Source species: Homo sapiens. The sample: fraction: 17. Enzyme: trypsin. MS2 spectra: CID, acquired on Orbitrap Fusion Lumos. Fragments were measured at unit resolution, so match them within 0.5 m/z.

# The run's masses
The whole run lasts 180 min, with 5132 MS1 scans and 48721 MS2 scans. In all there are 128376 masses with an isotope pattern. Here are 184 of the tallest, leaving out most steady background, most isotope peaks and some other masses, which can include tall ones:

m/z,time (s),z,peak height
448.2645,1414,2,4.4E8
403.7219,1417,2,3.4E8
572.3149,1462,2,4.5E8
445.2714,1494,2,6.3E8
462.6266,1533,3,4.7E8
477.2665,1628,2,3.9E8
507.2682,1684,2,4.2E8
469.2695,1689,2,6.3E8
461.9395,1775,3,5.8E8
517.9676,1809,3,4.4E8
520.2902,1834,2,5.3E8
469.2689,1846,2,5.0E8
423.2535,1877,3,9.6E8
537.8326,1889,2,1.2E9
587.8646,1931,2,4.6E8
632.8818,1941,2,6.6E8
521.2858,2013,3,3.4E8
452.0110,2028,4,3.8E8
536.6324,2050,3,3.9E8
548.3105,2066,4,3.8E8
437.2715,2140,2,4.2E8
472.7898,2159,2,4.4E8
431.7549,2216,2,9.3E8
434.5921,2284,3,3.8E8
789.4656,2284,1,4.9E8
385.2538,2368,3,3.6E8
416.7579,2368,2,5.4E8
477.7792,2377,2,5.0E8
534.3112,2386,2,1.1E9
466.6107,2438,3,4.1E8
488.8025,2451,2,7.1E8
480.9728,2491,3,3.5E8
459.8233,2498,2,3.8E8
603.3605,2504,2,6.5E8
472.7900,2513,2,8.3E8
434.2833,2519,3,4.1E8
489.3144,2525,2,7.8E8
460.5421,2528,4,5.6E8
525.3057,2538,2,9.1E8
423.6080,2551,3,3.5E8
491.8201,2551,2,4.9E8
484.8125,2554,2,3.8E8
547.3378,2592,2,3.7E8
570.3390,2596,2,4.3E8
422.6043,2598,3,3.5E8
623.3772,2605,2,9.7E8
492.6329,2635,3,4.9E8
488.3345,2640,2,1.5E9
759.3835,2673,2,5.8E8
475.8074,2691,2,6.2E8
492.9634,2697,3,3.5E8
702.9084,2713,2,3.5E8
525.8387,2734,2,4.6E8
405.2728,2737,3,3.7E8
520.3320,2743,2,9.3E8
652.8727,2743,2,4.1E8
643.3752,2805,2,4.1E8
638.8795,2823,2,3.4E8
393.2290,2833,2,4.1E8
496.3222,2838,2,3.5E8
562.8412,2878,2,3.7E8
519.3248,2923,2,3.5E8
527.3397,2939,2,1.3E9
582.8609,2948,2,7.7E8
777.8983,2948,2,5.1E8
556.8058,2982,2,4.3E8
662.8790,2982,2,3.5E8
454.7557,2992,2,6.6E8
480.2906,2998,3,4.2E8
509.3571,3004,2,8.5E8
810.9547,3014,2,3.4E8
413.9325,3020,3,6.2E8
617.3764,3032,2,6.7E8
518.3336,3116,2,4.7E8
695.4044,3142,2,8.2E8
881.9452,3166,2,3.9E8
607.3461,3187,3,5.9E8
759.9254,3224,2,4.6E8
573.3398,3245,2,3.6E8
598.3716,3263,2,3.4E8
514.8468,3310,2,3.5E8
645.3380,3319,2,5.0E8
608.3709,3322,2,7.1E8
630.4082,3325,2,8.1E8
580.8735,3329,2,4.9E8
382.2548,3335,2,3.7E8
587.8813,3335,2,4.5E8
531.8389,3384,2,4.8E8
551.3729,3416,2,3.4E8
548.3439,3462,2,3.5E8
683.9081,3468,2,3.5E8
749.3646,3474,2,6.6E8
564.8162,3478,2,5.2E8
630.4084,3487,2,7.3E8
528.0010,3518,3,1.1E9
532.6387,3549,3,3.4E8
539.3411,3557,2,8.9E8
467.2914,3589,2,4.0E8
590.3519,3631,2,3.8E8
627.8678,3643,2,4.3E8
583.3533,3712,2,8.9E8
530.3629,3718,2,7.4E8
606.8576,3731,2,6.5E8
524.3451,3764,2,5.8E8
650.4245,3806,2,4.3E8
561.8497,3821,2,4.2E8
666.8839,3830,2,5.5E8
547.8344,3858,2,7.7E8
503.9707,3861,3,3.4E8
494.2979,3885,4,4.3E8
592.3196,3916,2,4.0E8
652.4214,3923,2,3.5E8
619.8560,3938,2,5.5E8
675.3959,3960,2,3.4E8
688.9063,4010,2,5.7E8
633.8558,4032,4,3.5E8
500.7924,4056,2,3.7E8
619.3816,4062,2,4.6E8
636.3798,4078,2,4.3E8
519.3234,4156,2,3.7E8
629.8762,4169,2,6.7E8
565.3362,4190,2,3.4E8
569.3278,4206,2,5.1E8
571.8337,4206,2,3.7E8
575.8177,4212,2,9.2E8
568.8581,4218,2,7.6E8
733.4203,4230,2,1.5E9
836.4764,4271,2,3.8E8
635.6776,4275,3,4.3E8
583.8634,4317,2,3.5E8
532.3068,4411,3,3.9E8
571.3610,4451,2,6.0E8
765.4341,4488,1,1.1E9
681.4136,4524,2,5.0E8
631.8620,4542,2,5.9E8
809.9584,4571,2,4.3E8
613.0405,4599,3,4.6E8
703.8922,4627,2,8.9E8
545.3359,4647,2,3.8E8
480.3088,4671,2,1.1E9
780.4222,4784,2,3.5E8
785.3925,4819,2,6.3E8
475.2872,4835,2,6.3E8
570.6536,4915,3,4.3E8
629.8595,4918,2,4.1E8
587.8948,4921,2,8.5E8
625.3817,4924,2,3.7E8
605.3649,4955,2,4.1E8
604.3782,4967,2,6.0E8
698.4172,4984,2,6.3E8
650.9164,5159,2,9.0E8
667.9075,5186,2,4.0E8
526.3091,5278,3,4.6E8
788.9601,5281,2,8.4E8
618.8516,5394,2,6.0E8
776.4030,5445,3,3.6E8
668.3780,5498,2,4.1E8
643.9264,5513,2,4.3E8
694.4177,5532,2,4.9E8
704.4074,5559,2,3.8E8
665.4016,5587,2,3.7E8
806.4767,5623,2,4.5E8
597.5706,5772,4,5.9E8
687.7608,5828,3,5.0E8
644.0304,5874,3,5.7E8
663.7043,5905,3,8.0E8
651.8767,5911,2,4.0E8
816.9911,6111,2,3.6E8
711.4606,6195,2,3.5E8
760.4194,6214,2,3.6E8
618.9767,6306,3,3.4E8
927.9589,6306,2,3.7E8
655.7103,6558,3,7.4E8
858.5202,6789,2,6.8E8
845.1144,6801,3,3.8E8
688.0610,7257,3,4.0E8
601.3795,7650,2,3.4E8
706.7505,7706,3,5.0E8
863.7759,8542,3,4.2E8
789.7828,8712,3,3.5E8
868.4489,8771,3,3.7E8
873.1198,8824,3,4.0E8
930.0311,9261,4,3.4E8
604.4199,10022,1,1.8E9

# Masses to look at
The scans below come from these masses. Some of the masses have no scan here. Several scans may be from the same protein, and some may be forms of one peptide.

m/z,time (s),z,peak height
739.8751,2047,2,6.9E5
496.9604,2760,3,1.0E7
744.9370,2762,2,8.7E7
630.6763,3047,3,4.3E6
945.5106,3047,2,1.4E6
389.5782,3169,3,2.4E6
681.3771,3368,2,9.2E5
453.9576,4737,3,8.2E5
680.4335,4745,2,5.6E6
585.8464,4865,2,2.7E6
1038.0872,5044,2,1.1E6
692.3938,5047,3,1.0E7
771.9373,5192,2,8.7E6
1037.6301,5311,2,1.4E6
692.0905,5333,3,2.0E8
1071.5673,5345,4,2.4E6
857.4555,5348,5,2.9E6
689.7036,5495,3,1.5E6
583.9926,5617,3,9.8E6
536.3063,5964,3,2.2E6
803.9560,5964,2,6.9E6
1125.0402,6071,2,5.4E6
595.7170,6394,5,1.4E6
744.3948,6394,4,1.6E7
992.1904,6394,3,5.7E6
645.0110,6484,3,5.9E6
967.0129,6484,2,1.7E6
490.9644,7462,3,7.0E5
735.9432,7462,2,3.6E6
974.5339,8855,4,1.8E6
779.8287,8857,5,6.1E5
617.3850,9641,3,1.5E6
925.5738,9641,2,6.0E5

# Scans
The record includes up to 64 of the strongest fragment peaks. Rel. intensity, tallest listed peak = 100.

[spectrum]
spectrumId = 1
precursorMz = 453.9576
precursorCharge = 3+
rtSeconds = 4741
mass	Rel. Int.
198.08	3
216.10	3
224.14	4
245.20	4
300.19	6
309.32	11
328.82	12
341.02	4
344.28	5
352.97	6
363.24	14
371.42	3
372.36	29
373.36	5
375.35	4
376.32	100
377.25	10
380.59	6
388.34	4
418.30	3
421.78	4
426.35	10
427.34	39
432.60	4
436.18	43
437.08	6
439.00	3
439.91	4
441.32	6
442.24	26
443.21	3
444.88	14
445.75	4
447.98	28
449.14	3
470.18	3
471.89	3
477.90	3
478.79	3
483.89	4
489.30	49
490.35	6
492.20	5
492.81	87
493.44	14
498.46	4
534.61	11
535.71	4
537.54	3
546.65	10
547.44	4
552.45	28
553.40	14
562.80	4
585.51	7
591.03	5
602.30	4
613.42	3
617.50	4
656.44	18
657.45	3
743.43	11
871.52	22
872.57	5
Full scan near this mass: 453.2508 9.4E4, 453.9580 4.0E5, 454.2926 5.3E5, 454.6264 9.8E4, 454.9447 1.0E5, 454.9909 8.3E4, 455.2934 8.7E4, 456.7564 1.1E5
Candidate sequences:
  [TMT6plex]-ILEASQLK[TMT6plex], good, 95%
From: DNA-directed RNA polymerase, mitochondrial (POLRMT, O00411)
Peak assignments:
309.32	y3^2+
328.82	b4^2+
363.24	b5-18^2+
372.36	b5^2+
376.32	y1
377.25	y1 M+1
388.34	y5^2+
427.34	b6-18^2+
436.18	b6^2+
447.98	prec-18^3+
489.30	y2
490.35	y2 M+1
492.81	b7^2+
585.51	b3
617.50	y3
656.44	b4
657.45	b4 M+1
743.43	b5
871.52	b6
872.57	b6 M+1

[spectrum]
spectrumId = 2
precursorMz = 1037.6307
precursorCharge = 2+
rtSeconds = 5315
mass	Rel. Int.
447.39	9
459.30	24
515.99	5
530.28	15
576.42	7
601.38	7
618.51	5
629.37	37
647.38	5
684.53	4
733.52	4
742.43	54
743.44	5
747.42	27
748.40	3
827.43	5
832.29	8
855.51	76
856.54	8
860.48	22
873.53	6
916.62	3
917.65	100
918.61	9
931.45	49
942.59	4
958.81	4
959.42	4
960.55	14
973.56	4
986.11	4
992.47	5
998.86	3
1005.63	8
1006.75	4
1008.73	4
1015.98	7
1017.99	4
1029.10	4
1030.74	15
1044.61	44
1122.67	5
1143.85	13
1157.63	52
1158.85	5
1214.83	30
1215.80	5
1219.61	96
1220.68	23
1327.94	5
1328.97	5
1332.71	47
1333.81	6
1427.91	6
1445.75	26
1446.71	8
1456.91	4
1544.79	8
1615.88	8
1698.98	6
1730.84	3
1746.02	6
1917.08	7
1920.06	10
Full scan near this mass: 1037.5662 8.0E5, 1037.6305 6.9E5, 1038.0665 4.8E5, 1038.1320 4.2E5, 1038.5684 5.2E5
Candidate sequences:
  [TMT6plex]-VC[Carbamidomethyl]EEIAIIPSK[TMT6plex]K[TMT6plex], firm, 99%
From: Small ribosomal subunit protein eS17 (RPS17, P08708)
Peak assignments:
733.52	y2
747.42	b4
748.40	b4 M+1
860.48	b5
873.53	y11^2+
917.65	y4
918.61	y4 M+1
931.45	b6
1030.74	y5
1044.61	b7
1143.85	y6
1157.63	b8
1214.83	y7
1215.80	y7 M+1
1327.94	y8
1328.97	y8 M+1
1456.91	y9
1698.98	b11
1746.02	y11

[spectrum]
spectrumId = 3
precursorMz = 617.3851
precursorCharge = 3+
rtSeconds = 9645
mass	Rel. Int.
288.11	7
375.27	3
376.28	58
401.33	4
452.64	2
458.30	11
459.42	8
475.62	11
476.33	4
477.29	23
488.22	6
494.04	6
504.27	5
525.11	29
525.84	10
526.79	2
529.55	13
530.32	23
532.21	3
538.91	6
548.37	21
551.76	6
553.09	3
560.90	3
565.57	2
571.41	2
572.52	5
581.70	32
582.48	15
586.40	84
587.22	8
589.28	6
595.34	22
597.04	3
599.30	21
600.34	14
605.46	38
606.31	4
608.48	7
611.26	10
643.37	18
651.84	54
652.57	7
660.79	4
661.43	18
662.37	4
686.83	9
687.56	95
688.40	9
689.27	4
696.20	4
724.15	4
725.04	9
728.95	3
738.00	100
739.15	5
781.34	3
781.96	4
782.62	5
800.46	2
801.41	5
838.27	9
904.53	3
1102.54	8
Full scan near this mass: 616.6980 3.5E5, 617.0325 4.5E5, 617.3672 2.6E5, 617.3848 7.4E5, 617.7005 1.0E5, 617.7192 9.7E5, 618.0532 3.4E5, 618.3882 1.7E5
Candidate sequences:
  [TMT6plex]-FSDVILATILATK[TMT6plex], firm, 99%
From: GATOR1 complex protein NPRL3 (NPRL3, Q12980)
Peak assignments:
376.28	y1
477.29	y2
530.32	y8^2+ or y3-18
538.91	b8^2+
548.37	y3
586.40	b9-18^2+ or y9^2+
595.34	b9^2+
651.84	b10^2+
661.43	y4
662.37	y4 M+1
687.56	b11^2+
904.53	b6

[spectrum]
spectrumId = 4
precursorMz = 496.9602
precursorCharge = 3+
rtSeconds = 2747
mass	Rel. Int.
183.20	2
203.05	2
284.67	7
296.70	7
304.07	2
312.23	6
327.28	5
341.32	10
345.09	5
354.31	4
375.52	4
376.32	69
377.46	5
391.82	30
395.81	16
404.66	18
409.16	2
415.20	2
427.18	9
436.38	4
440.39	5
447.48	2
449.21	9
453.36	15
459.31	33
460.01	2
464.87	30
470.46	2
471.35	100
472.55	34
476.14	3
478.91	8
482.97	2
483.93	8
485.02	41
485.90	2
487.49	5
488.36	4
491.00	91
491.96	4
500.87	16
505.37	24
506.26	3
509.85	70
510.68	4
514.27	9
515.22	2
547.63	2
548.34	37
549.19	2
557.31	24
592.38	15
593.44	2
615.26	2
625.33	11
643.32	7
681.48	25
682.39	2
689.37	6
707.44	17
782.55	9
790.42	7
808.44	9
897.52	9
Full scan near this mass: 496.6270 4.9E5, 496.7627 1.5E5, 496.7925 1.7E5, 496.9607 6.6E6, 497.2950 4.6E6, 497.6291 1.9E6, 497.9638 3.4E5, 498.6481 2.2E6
Candidate sequences:
  [Acetyl]-AK[TMT6plex]PLTDSEK[TMT6plex], firm, 99%
From: Glycogen phosphorylase, brain form (PYGB, P11216)
Peak assignments:
284.67	b3^2+
296.70	y3^2+
341.32	b4^2+
354.31	y4^2+
376.32	y1
377.46	y1 M+1
391.82	b5^2+
395.81	y5-18^2+
404.66	y5^2+
449.21	b6^2+
453.36	b2-18
459.31	y8^3+
471.35	b2
491.00	prec-18^3+
500.87	y7-18^2+
505.37	y2
506.26	y2 M+1
509.85	y7^2+
548.34	b8-18^2+
557.31	b8^2+
592.38	y3
593.44	y3 M+1
681.48	b4
682.39	b4 M+1
689.37	y4-18
707.44	y4
782.55	b5
790.42	y5-18
808.44	y5
897.52	b6

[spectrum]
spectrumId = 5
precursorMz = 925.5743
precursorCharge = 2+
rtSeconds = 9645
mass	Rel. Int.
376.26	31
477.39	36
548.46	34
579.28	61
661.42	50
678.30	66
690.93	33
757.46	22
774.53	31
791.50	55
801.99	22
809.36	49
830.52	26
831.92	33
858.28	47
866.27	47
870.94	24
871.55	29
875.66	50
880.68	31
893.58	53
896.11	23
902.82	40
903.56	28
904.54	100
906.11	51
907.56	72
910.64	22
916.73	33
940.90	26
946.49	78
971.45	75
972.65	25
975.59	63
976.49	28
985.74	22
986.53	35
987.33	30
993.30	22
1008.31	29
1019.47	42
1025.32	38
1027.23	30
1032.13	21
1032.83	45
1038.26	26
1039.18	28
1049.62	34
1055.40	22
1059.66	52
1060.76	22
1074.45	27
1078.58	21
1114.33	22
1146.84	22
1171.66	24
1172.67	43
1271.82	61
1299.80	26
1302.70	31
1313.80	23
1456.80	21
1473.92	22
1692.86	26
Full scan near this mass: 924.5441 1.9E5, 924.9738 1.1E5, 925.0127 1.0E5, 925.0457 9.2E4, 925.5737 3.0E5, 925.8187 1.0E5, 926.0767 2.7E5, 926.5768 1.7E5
The same neutral mass as scan 3, in a different charge state and at about the same time. Shared peaks include scan 3's b6, y1, y2, y3 and y4.
Candidate sequences:
  [TMT6plex]-FSDVILATILATK[TMT6plex], firm, 99%
From: GATOR1 complex protein NPRL3 (NPRL3, Q12980)
Peak assignments:
376.26	y1
477.39	y2
548.46	y3
579.28	b3
661.42	y4
678.30	b4
757.46	y5-17
774.53	y5
791.50	b5
875.66	y6
904.54	b6
916.73	prec-18^2+
946.49	y7
975.59	b7
976.49	b7 M+1
1059.66	y8
1060.76	y8 M+1
1171.66	b9-18
1172.67	y9
1271.82	y10
1302.70	b10
1456.80	b12-18 or y12-17
1473.92	y12

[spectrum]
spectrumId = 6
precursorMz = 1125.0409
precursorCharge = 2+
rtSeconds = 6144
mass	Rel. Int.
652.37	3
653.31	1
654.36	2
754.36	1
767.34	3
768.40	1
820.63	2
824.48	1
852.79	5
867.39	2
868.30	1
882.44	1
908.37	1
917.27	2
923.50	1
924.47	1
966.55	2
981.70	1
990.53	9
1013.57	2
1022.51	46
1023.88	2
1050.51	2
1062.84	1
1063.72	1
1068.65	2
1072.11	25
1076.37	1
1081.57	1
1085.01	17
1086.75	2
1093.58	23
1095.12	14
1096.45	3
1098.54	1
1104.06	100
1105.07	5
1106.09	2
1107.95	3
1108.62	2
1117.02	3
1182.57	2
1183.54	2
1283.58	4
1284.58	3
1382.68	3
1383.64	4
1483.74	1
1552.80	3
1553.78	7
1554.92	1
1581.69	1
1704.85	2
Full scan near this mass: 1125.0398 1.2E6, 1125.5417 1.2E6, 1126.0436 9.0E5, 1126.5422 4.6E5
Candidate sequences: no reliable match

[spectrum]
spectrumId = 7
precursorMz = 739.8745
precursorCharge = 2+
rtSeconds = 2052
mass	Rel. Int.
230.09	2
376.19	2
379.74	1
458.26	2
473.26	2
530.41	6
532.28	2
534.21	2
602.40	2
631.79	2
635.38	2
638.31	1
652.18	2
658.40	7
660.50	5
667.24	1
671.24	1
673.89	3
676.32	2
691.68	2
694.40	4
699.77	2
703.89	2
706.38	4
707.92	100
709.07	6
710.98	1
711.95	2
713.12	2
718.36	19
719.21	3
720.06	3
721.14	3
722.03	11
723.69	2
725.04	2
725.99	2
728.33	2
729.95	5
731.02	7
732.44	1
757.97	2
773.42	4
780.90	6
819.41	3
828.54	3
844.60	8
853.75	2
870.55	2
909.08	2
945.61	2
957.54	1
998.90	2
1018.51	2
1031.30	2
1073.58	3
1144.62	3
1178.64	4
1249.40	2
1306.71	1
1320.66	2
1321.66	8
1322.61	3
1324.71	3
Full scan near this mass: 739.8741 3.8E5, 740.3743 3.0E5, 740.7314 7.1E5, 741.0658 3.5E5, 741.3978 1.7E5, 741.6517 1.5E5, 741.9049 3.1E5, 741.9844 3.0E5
Candidate sequences:
  [TMT6plex]-AC[Carbamidomethyl]AQLATGAAC[Carbamidomethyl]R, good, 90%
From: Protein deacetylase HDAC6 (HDAC6, Q9UBN7)
Peak assignments:
532.28	b3
660.50	b4
706.38	y7
731.02	prec-18^2+
773.42	b5
819.41	y8
844.60	b6
1073.58	b9
1144.62	b10
1178.64	y11

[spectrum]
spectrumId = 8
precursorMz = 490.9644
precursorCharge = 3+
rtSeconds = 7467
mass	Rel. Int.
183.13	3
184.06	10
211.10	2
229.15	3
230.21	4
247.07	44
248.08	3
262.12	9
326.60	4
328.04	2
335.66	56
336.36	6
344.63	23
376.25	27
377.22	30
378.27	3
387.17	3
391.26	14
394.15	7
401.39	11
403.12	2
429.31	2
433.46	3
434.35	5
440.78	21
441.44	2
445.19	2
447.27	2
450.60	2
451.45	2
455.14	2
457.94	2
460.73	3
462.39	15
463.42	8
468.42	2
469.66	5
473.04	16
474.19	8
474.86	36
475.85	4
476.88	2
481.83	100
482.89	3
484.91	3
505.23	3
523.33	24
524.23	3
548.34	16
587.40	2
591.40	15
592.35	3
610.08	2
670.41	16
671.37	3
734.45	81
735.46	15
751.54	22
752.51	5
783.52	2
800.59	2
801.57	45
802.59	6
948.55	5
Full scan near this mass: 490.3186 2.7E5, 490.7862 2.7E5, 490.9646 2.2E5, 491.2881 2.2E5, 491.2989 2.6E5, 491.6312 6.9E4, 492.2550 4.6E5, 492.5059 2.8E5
Candidate sequences:
  [TMT6plex]-TIFPLFM[Oxidation]K[TMT6plex], firm, 98%
From: Beta-catenin-like protein 1 (CTNNBL1, Q8WYA6)
Peak assignments:
262.12	y2^2+
335.66	b4-18^2+ or y3^2+
344.63	b4^2+
376.25	y1
401.39	b5^2+
440.78	y5^2+
474.86	b6^2+
523.33	y2
524.23	y2 M+1
548.34	b7^2+
591.40	b3
592.35	b3 M+1
670.41	y3
671.37	y3 M+1
801.57	b5
802.59	b5 M+1
948.55	b6

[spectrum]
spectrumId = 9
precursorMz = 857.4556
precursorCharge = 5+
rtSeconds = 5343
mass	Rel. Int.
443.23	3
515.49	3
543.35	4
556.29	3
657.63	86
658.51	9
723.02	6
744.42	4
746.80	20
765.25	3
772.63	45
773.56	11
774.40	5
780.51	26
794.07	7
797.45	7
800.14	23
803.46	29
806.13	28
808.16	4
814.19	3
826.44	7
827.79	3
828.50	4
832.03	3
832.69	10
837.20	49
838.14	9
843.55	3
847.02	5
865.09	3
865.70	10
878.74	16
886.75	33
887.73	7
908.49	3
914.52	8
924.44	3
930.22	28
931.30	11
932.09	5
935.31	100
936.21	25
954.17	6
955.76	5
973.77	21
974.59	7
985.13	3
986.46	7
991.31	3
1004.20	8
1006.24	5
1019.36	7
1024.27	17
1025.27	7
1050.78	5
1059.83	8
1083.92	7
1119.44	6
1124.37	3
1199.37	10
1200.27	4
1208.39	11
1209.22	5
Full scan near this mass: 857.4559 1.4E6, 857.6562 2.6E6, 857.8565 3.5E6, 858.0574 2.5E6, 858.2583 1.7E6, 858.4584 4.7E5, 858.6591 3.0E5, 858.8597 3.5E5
Candidate sequences:
  [TMT6plex]-GVSEAAVLK[TMT6plex]PSEELPAEATSSVEPEK[TMT6plex]DSGSAAEAPR, good, 90%
From: SR-related and CTD-associated factor 4 (SCAF4, O95104)
Peak assignments:
543.35	y5
657.63	b9^2+
744.42	b6
772.63	y13^2+
806.13	y22^3+
837.20	y14^2+
843.55	b7
878.74	b13^2+
886.75	y24^3+ or y15^2+
930.22	y16^2+
935.31	b14^2+
973.77	y17^2+
1024.27	y18^2+
1208.39	y22^2+

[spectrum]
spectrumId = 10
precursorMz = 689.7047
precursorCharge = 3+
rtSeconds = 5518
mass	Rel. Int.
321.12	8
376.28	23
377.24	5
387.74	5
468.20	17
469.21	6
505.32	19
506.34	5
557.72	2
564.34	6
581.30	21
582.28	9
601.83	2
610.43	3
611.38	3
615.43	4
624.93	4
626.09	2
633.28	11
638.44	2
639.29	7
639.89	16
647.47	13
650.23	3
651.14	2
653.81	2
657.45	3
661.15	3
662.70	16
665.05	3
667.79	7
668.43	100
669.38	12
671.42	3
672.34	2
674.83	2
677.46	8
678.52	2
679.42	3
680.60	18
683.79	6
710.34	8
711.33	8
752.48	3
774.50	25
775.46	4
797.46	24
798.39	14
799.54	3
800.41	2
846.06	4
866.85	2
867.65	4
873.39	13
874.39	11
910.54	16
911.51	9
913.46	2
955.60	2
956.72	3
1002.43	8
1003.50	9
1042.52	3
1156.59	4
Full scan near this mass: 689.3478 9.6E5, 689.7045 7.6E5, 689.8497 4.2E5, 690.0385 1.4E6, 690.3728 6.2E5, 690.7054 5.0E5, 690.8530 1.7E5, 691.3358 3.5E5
Candidate sequences:
  [TMT6plex]-FFEM[Oxidation]IENHPLSTK[TMT6plex], firm, 99%
From: Ubiquitin conjugation factor E4 B (UBE4B, O95155)
Peak assignments:
376.28	y1
564.34	y3
647.47	b8^2+
677.46	y4
678.52	y4 M+1
752.48	b10^2+
774.50	y5
775.46	y5 M+1
846.06	y12^2+
913.46	b5
1042.52	b6
1156.59	b7

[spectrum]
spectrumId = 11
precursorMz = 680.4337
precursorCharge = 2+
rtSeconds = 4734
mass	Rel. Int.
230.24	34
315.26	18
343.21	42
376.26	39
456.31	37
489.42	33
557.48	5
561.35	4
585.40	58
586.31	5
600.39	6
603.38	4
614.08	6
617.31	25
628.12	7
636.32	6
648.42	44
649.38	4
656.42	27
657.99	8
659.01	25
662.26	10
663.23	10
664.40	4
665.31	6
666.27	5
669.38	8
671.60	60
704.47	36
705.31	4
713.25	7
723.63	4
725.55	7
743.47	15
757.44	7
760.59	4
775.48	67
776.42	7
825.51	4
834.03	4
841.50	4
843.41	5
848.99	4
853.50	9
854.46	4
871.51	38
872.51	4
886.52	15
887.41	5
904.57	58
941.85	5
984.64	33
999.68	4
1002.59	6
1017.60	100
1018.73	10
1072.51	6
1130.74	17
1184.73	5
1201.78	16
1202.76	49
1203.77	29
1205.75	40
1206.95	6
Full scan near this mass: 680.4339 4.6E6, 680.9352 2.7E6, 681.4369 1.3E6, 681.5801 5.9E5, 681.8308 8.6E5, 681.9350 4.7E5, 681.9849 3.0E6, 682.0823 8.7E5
Same neutral mass as scan 1, in a different charge state and at about the same time. The peaks in common include that scan's b3, b4, b5, b6, y1, y2 and y3.
Candidate sequences:
  [TMT6plex]-ILEASQLK[TMT6plex], firm, 99%
From: DNA-directed RNA polymerase, mitochondrial (POLRMT, O00411)
Peak assignments:
315.26	a1
343.21	b1
376.26	y1
456.31	b2
489.42	y2
557.48	a3
585.40	b3
586.31	b3 M+1
600.39	y3-17
617.31	y3
656.42	b4
671.60	prec-18^2+
704.47	y4
705.31	y4 M+1
725.55	b5-18
743.47	b5
757.44	y5-18
775.48	y5
776.42	y5 M+1
853.50	b6-18
871.51	b6
872.51	b6 M+1
886.52	y6-18
904.57	y6
984.64	b7
999.68	y7-18
1017.60	y7
1018.73	y7 M+1

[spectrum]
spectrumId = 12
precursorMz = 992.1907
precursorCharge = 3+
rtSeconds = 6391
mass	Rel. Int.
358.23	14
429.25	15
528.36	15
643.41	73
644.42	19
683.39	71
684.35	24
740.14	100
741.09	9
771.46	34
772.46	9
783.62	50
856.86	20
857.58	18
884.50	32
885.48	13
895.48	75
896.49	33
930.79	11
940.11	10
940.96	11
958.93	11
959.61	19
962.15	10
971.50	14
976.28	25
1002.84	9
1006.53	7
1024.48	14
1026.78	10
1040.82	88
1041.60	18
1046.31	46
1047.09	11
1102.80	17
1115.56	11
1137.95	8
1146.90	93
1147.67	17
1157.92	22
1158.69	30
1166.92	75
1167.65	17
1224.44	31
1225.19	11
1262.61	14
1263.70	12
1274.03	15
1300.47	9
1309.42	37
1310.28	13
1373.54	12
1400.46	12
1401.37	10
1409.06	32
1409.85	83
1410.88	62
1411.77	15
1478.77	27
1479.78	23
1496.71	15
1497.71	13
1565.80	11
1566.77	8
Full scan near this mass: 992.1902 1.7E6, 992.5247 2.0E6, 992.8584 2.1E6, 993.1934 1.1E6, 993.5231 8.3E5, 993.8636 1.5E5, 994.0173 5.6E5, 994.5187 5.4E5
Candidate sequences:
  [TMT6plex]-QAVDQISSGFFSPK[TMT6plex]EPDC[Carbamidomethyl]FK[TMT6plex], firm, 99%
From: Glycogen phosphorylase, brain form (PYGB, P11216)
Peak assignments:
358.23	b1
429.25	b2
528.36	b3
643.41	b4
644.42	b4 M+1
683.39	y3
684.35	y3 M+1
740.14	b12-18^2+ or y8^2+
771.46	b5
772.46	b5 M+1
783.62	y9^2+
856.86	y10^2+
884.50	b6
885.48	b6 M+1
895.48	y5
896.49	y5 M+1
930.79	y11^2+
958.93	y12^2+
971.50	b7
976.28	b14^2+
1002.84	y13^2+
1006.53	y6-18
1024.48	y6
1040.82	b15^2+
1046.31	y14^2+
1102.80	y15^2+
1115.56	b9
1146.90	b17^2+
1166.92	y16^2+
1224.44	y17^2+
1262.61	b10
1263.70	b10 M+1
1274.03	y18^2+
1300.47	b19^2+ or y19-18^2+
1309.42	y19^2+
1409.85	b11
1410.88	b11 M+1
1478.77	y8 or b12-18
1496.71	b12
1497.71	b12 M+1
1565.80	y9
1566.77	y9 M+1

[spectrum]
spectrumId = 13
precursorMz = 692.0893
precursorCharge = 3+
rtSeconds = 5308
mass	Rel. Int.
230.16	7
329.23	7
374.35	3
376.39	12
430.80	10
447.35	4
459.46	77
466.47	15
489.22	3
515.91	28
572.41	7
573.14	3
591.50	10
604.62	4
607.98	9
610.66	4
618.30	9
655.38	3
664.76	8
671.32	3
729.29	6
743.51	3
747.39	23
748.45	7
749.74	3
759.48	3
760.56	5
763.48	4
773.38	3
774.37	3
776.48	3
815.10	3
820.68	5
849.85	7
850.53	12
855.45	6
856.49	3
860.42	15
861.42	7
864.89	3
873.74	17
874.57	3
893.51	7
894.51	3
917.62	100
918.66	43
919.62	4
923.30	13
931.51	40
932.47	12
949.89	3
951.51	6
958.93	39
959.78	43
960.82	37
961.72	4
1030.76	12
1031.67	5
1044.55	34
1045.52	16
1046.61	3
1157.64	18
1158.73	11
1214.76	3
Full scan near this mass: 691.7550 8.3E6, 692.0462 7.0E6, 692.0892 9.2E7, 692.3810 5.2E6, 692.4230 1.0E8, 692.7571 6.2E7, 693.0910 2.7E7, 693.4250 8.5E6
The same neutral mass as scan 2, in a different charge state and at about the same time. Recurring here: that scan's b5, b6, b7, b8, y4, y5, y7 and y11^2+.
Candidate sequences:
  [TMT6plex]-VC[Carbamidomethyl]EEIAIIPSK[TMT6plex]K[TMT6plex], firm, 99%
From: Small ribosomal subunit protein eS17 (RPS17, P08708)
Peak assignments:
329.23	b1
376.39	y1
430.80	b5^2+
459.46	y4^2+
466.47	b6^2+
489.22	b2
515.91	y5^2+
572.41	y6^2+
607.98	y7^2+
618.30	b3
664.76	y8^2+
671.32	b10^2+
747.39	b4
748.45	b4 M+1
820.68	y3
860.42	b5
861.42	b5 M+1
873.74	y11^2+
917.62	y4
918.66	y4 M+1
931.51	b6
932.47	b6 M+1
1030.76	y5
1031.67	y5 M+1
1044.55	b7
1045.52	b7 M+1
1157.64	b8
1158.73	b8 M+1
1214.76	y7

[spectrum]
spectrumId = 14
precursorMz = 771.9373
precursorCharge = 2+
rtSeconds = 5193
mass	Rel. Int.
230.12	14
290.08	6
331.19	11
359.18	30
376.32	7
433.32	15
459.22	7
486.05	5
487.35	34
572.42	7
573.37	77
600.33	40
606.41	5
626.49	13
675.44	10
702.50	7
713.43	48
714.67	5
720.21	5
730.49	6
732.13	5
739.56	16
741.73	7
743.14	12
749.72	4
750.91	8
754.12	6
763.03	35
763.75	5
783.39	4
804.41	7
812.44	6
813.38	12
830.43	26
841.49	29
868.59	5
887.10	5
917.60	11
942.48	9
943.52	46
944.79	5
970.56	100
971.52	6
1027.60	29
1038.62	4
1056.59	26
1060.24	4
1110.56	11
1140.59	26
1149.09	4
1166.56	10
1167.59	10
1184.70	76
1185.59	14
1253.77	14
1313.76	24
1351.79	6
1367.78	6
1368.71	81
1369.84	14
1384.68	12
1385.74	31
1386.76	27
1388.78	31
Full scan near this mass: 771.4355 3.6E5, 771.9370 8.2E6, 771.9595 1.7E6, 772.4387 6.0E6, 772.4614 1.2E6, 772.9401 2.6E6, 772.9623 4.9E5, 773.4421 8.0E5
Candidate sequences:
  [TMT6plex]-EQLIQEGLLDR, firm, 99%
From: Protein deacetylase HDAC6 (HDAC6, Q9UBN7)
Peak assignments:
290.08	y2
331.19	a1
359.18	b1
459.22	a2
487.35	b2
572.42	a3
573.37	y5
600.33	b3
702.50	y6
713.43	b4
763.03	prec-18^2+
812.44	y7-18
813.38	y7-17
830.43	y7
841.49	b5
943.52	y8
970.56	b6
971.52	b6 M+1
1027.60	b7
1038.62	y9-18
1056.59	y9
1140.59	b8
1166.56	y10-18
1167.59	y10-17
1184.70	y10
1185.59	y10 M+1
1253.77	b9
1351.79	b10-17
1368.71	b10
1369.84	b10 M+1

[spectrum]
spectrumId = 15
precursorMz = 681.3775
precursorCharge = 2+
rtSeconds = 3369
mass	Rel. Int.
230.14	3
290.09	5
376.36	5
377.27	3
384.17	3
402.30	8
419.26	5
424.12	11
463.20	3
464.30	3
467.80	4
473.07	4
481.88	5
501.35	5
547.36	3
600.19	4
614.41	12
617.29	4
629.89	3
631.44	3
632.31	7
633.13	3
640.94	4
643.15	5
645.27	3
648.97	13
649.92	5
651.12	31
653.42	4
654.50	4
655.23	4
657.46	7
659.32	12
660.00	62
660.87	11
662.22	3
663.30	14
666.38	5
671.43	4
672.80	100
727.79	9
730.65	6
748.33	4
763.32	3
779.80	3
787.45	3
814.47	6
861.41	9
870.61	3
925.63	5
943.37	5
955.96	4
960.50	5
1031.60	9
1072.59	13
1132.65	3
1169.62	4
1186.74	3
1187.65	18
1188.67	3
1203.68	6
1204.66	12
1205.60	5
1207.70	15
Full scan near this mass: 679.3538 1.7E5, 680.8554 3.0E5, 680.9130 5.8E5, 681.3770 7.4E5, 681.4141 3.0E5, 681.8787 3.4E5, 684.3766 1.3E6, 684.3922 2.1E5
Candidate sequences:
  [TMT6plex]-TAVLLSEEDR, firm, 99%
From: DNA-directed RNA polymerase, mitochondrial (POLRMT, O00411)
Peak assignments:
290.09	y2
384.17	b2-18
402.30	b2
419.26	y3
501.35	b3
614.41	b4
617.29	y5-18
672.80	prec-18^2+
748.33	y6
814.47	b6
861.41	y7
925.63	b7-18
960.50	y8
1031.60	y9
1072.59	b8
1169.62	b9-18
1187.65	b9
1188.67	b9 M+1

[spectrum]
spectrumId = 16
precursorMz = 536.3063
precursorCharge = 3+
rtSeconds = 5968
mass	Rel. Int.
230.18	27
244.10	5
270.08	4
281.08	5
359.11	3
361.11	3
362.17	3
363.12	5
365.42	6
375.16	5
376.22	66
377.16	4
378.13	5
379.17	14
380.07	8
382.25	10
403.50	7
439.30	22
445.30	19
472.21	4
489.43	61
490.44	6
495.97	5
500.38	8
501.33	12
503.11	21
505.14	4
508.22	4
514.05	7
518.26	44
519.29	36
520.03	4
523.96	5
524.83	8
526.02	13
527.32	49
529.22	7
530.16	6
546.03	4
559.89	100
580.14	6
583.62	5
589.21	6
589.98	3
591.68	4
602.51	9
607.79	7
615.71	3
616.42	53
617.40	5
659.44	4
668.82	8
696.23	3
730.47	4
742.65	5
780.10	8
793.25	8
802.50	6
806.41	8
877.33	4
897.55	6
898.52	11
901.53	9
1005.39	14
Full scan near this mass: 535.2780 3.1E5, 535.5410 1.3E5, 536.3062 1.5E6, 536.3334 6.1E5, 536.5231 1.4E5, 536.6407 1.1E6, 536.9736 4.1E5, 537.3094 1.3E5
Candidate sequences:
  [TMT6plex]-DAQMMAQILK[TMT6plex], firm, 99%
From: Transcription initiation factor TFIID subunit 9 (TAF9, Q16594)
Peak assignments:
376.22	y1
377.16	y1 M+1
439.30	b6^2+
489.43	y2
490.44	y2 M+1
503.11	b7^2+
527.32	b3-17
559.89	b8^2+
602.51	y3
616.42	b9^2+
730.47	y4
806.41	b5
1005.39	b7

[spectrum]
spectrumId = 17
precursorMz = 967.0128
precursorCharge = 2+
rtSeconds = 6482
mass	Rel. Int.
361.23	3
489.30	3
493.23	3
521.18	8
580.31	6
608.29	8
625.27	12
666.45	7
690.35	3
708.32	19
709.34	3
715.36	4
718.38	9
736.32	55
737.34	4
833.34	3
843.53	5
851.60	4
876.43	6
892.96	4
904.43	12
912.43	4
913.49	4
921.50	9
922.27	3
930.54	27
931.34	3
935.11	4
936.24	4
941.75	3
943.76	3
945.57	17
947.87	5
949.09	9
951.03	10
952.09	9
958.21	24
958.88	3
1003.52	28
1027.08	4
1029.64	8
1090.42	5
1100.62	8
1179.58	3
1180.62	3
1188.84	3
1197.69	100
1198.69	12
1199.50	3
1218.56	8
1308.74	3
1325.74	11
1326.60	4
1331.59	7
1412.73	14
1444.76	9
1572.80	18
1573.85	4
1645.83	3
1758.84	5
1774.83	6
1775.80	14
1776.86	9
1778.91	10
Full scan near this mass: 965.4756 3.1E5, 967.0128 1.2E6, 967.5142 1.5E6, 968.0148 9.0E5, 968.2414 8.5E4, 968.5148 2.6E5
Candidate sequences:
  [TMT6plex]-MC[Carbamidomethyl]SQPAVSQLLSNIR, firm, 99%
From: Ubiquitin conjugation factor E4 B (UBE4B, O95155)
Peak assignments:
361.23	b1
489.30	y4
493.23	a2
521.18	b2
580.31	a3
608.29	b3
708.32	a4
715.36	y6
718.38	b4-18
736.32	b4
737.34	b4 M+1
833.34	b5
843.53	y7
876.43	a6
904.43	b6
912.43	y8-18
913.49	y8-17
930.54	y8
958.21	prec-18^2+
1003.52	b7
1029.64	y9
1090.42	b8
1100.62	y10
1197.69	y11
1198.69	y11 M+1
1218.56	b9
1308.74	y12-17
1325.74	y12
1326.60	y12 M+1
1331.59	b10
1412.73	y13
1444.76	b11
1572.80	y14
1573.85	y14 M+1
1645.83	b13
1758.84	b14

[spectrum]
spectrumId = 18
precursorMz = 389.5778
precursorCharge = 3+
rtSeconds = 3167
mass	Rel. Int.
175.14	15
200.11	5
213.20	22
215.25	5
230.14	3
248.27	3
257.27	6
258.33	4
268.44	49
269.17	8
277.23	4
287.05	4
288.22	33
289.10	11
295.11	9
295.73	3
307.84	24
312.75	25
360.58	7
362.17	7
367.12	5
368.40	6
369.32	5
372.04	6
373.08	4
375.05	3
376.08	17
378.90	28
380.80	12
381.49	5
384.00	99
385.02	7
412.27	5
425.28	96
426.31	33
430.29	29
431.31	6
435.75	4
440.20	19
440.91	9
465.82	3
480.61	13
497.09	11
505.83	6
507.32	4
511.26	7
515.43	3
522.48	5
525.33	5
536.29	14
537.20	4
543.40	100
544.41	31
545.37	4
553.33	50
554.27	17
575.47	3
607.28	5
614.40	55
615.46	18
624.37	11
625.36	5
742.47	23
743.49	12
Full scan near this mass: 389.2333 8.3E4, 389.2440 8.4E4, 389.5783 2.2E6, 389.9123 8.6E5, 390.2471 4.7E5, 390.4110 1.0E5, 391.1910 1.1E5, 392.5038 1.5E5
Candidate sequences:
  [TMT6plex]-LSLAQHLR, firm, 99%
From: DNA-directed RNA polymerase, mitochondrial (POLRMT, O00411)
Peak assignments:
175.14	y1
213.20	y3^2+
277.23	y4^2+
288.22	y2
307.84	b4^2+
312.75	y5^2+
412.27	b2-18
425.28	y3
426.31	y3 M+1
430.29	b2
440.20	b6^2+
497.09	b7^2+
515.43	a3
525.33	b3-18
536.29	y4-17
537.20	y4-17 M+1
543.40	b3
544.41	b3 M+1
553.33	y4
554.27	y4 M+1
614.40	b4
615.46	b4 M+1
624.37	y5
625.36	y5 M+1
742.47	b5
743.49	b5 M+1

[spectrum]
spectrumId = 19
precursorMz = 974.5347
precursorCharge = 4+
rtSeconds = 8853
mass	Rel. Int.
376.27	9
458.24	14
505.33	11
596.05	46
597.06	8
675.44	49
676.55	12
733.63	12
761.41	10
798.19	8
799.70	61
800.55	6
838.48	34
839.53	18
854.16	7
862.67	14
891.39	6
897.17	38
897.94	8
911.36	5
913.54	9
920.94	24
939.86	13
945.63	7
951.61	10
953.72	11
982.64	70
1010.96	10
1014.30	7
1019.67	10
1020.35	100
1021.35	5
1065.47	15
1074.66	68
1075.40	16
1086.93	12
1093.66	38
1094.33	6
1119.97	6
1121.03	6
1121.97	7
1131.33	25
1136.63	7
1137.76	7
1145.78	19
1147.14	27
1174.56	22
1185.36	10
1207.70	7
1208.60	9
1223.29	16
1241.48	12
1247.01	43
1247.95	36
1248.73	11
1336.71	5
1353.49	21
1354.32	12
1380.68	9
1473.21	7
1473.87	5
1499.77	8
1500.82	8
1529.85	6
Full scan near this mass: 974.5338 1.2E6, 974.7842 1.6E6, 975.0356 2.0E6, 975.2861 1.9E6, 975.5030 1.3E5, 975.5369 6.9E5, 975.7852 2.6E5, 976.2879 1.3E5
Candidate sequences:
  [TMT6plex]-LDIFK[TMT6plex]DFQEETVK[TMT6plex]DYEAGQLYGLEK[TMT6plex], firm, 99%
From: La-related protein 1 (LARP1, Q6PKG0)
Peak assignments:
376.27	y1
458.24	b2
505.33	y2
596.05	b6^2+
675.44	y4
676.55	y4 M+1
733.63	b8^2+
761.41	b13^3+
798.19	b9^2+
799.70	b14^3+
838.48	y5
839.53	y5 M+1
862.67	b10^2+
897.17	b16^3+
939.86	b18^3+
951.61	y6
953.72	b12-18^2+
982.64	b19^3+
1020.35	b20^3+
1074.66	b21^3+
1086.93	y15^2+
1093.66	b22^3+
1136.63	y8
1207.70	y9
1336.71	y10
1353.49	y19^2+
1380.68	b17^2+
1473.21	b19^2+
1499.77	y11
1500.82	y11 M+1

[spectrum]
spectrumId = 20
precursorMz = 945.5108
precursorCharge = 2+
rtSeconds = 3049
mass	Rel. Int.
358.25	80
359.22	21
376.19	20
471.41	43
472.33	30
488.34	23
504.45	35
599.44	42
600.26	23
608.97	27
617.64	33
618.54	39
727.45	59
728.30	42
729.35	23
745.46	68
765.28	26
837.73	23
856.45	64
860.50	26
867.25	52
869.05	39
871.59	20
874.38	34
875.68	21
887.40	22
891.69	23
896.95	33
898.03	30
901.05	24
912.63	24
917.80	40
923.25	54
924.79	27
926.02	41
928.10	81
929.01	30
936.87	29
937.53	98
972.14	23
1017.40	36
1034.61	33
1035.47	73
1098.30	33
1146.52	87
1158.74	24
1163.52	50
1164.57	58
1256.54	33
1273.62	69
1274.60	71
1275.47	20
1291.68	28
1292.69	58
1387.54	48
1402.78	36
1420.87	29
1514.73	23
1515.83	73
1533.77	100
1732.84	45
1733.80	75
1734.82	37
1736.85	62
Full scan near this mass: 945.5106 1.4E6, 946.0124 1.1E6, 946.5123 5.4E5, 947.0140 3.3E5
Candidate sequences:
  [TMT6plex]-QLQQEC[Carbamidomethyl]EQLQK[TMT6plex], firm, 99%
From: Serine/threonine-protein kinase SIK3 (SIK3, Q9Y2K2)
Peak assignments:
358.25	b1
376.19	y1
471.41	b2
504.45	y2
599.44	b3
727.45	b4
745.46	y4
856.45	b5
874.38	y5
1034.61	y6
1163.52	y7
1273.62	b8
1291.68	y8
1514.73	b10

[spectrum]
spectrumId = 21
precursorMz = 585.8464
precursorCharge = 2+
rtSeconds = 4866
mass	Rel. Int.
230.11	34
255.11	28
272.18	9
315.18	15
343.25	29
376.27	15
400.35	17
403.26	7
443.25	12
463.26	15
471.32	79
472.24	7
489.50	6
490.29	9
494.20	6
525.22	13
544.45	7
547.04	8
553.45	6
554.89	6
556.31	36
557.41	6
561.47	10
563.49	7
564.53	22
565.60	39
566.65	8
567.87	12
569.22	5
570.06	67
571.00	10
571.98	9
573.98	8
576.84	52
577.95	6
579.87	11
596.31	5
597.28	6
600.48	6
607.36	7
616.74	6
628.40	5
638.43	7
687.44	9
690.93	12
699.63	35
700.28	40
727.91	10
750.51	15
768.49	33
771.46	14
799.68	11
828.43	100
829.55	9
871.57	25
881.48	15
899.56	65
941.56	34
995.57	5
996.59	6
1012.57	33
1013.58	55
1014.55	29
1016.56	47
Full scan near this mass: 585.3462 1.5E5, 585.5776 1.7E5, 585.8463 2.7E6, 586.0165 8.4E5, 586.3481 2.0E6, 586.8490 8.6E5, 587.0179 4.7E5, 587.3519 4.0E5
Candidate sequences:
  [TMT6plex]-LGALPSMPR, firm, 99%
From: Serine/threonine-protein kinase SIK3 (SIK3, Q9Y2K2)
Peak assignments:
255.11	y2-17
272.18	y2
315.18	a1
343.25	b1
400.35	b2
403.26	y3
443.25	a3
471.32	b3
490.29	y4
569.22	y5-18
576.84	prec-18^2+
700.28	y6
750.51	b6-18
768.49	b6
771.46	y7
828.43	y8
829.55	y8 M+1
871.57	a7
881.48	b7-18
899.56	b7
996.59	b8

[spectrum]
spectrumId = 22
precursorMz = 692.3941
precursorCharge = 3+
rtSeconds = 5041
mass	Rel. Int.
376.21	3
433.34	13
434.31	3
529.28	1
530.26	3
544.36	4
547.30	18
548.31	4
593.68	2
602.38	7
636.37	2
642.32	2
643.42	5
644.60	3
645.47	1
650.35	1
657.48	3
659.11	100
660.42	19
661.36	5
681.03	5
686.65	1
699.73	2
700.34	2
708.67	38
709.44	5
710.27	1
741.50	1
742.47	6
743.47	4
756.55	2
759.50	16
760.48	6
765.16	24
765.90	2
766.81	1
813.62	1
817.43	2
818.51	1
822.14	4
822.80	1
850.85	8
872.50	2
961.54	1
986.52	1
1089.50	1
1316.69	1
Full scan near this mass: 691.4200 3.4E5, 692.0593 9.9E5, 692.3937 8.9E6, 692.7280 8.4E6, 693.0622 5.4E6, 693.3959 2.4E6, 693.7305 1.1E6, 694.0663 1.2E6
Candidate sequences:
  [TMT6plex]-QSVLC[Carbamidomethyl]GSQNIVLNGK[TMT6plex], firm, 99%
From: Dynactin subunit 5 (DCTN5, Q9BTE1)
Peak assignments:
376.21	y1
433.34	y2
434.31	y2 M+1
530.26	y3-17
544.36	b3
547.30	y3
548.31	y3 M+1
602.38	b9^2+
642.32	y4-18
643.42	y4-17
657.48	b4
659.11	b10^2+
660.42	y4
661.36	y4 M+1
708.67	b11^2+
742.47	y5-17
759.50	y5
760.48	y5 M+1
765.16	b12^2+
817.43	b5
818.51	b5 M+1
822.14	b13^2+
872.50	y6
961.54	b7
1316.69	b10

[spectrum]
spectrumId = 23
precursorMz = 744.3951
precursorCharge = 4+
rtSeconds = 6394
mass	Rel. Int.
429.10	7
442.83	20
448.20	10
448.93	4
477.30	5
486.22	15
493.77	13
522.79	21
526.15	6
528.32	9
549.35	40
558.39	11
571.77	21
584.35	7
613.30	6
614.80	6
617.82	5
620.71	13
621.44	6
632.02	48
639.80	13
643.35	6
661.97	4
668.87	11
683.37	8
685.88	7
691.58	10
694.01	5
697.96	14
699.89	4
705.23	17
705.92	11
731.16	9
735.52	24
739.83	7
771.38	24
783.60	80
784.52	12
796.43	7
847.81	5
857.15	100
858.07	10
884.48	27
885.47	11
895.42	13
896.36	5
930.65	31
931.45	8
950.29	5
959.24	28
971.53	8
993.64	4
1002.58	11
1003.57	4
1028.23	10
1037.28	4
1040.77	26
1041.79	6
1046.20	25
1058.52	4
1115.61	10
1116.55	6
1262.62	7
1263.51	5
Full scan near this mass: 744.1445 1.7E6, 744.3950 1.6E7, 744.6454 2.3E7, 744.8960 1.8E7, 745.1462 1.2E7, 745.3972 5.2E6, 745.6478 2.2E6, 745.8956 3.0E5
Same neutral mass as scan 12, in a different charge state and at about the same time. Shared peaks include scan 12's y3, y5, y9^2+, y10^2+, y11^2+, y12^2+, y13^2+ and y14^2+.
Candidate sequences:
  [TMT6plex]-QAVDQISSGFFSPK[TMT6plex]EPDC[Carbamidomethyl]FK[TMT6plex], firm, 99%
From: Glycogen phosphorylase, brain form (PYGB, P11216)
Peak assignments:
429.10	b2
448.20	y5^2+
528.32	b3
571.77	y10^3+
620.71	y11^3+
632.02	b10^2+
639.80	y12^3+
643.35	b4
668.87	y13^3+
683.37	y3
691.58	y7^2+
697.96	y14^3+
705.23	b11^2+
735.52	y15^3+
771.38	b5
783.60	y9^2+
857.15	y10^2+
884.48	b6
885.47	b6 M+1
895.42	y5
896.36	y5 M+1
930.65	y11^2+
959.24	y12^2+
971.53	b7
1002.58	y13^2+
1040.77	b15^2+
1046.20	y14^2+
1058.52	b8
1115.61	b9
1116.55	b9 M+1
1262.62	b10
1263.51	b10 M+1

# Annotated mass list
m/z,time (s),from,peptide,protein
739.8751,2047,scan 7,[TMT6plex]-AC[Carbamidomethyl]AQLATGAAC[Carbamidomethyl]R,HDAC6
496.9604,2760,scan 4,[Acetyl]-AK[TMT6plex]PLTDSEK[TMT6plex],PYGB
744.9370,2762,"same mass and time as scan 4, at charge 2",[Acetyl]-AK[TMT6plex]PLTDSEK[TMT6plex],PYGB
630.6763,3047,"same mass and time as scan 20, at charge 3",[TMT6plex]-QLQQEC[Carbamidomethyl]EQLQK[TMT6plex],SIK3
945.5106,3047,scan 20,[TMT6plex]-QLQQEC[Carbamidomethyl]EQLQK[TMT6plex],SIK3
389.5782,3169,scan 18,[TMT6plex]-LSLAQHLR,POLRMT
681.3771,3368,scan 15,[TMT6plex]-TAVLLSEEDR,POLRMT
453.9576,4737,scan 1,[TMT6plex]-ILEASQLK[TMT6plex],POLRMT
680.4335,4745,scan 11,[TMT6plex]-ILEASQLK[TMT6plex],POLRMT
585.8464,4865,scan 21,[TMT6plex]-LGALPSMPR,SIK3
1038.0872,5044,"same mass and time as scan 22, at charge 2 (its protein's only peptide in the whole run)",[TMT6plex]-QSVLC[Carbamidomethyl]GSQNIVLNGK[TMT6plex],DCTN5 (rests on one peptide)
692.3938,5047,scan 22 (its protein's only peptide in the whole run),[TMT6plex]-QSVLC[Carbamidomethyl]GSQNIVLNGK[TMT6plex],DCTN5 (rests on one peptide)
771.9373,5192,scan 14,[TMT6plex]-EQLIQEGLLDR,HDAC6
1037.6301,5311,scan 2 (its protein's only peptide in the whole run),[TMT6plex]-VC[Carbamidomethyl]EEIAIIPSK[TMT6plex]K[TMT6plex],RPS17 (rests on one peptide)
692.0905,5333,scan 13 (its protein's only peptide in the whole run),[TMT6plex]-VC[Carbamidomethyl]EEIAIIPSK[TMT6plex]K[TMT6plex],RPS17 (rests on one peptide)
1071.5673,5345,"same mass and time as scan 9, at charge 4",[TMT6plex]-GVSEAAVLK[TMT6plex]PSEELPAEATSSVEPEK[TMT6plex]DSGSAAEAPR,SCAF4
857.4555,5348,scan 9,[TMT6plex]-GVSEAAVLK[TMT6plex]PSEELPAEATSSVEPEK[TMT6plex]DSGSAAEAPR,SCAF4
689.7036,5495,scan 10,[TMT6plex]-FFEM[Oxidation]IENHPLSTK[TMT6plex],UBE4B
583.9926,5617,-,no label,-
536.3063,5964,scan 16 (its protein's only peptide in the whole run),[TMT6plex]-DAQMMAQILK[TMT6plex],TAF9 (rests on one peptide)
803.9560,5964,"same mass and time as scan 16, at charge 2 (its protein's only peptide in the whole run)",[TMT6plex]-DAQMMAQILK[TMT6plex],TAF9 (rests on one peptide)
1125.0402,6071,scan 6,no label,-
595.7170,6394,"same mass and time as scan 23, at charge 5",[TMT6plex]-QAVDQISSGFFSPK[TMT6plex]EPDC[Carbamidomethyl]FK[TMT6plex],PYGB
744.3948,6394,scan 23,[TMT6plex]-QAVDQISSGFFSPK[TMT6plex]EPDC[Carbamidomethyl]FK[TMT6plex],PYGB
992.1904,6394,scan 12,[TMT6plex]-QAVDQISSGFFSPK[TMT6plex]EPDC[Carbamidomethyl]FK[TMT6plex],PYGB
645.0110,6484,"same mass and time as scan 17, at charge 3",[TMT6plex]-MC[Carbamidomethyl]SQPAVSQLLSNIR,UBE4B
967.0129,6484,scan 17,[TMT6plex]-MC[Carbamidomethyl]SQPAVSQLLSNIR,UBE4B
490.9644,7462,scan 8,[TMT6plex]-TIFPLFM[Oxidation]K[TMT6plex],CTNNBL1
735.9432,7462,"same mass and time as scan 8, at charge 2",[TMT6plex]-TIFPLFM[Oxidation]K[TMT6plex],CTNNBL1
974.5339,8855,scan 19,[TMT6plex]-LDIFK[TMT6plex]DFQEETVK[TMT6plex]DYEAGQLYGLEK[TMT6plex],LARP1
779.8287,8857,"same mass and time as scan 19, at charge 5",[TMT6plex]-LDIFK[TMT6plex]DFQEETVK[TMT6plex]DYEAGQLYGLEK[TMT6plex],LARP1
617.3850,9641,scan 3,[TMT6plex]-FSDVILATILATK[TMT6plex],NPRL3
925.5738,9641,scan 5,[TMT6plex]-FSDVILATILATK[TMT6plex],NPRL3

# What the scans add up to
- Scans 1, 11, 15 and 18: 3 peptides of DNA-directed RNA polymerase, mitochondrial (POLRMT, O00411). These scans cover residues 335-344, 783-790 and 1198-1205 of its 1230 residues.
- Scans 4, 12 and 23: 2 peptides of Glycogen phosphorylase, brain form (PYGB, P11216). These scans cover residues 2-10 and 741-760 of its 843 residues.
- Scans 7 and 14: 2 peptides of Protein deacetylase HDAC6 (HDAC6, Q9UBN7). These scans cover residues 117-127 and 577-588 of its 1215 residues.
- Scans 10 and 17: 2 peptides of Ubiquitin conjugation factor E4 B (UBE4B, O95155). These scans cover residues 447-461 and 952-964 of its 1302 residues.
- Scans 20 and 21: 2 peptides of Serine/threonine-protein kinase SIK3 (SIK3, Q9Y2K2). These scans cover residues 394-402 and 650-660 of its 1321 residues.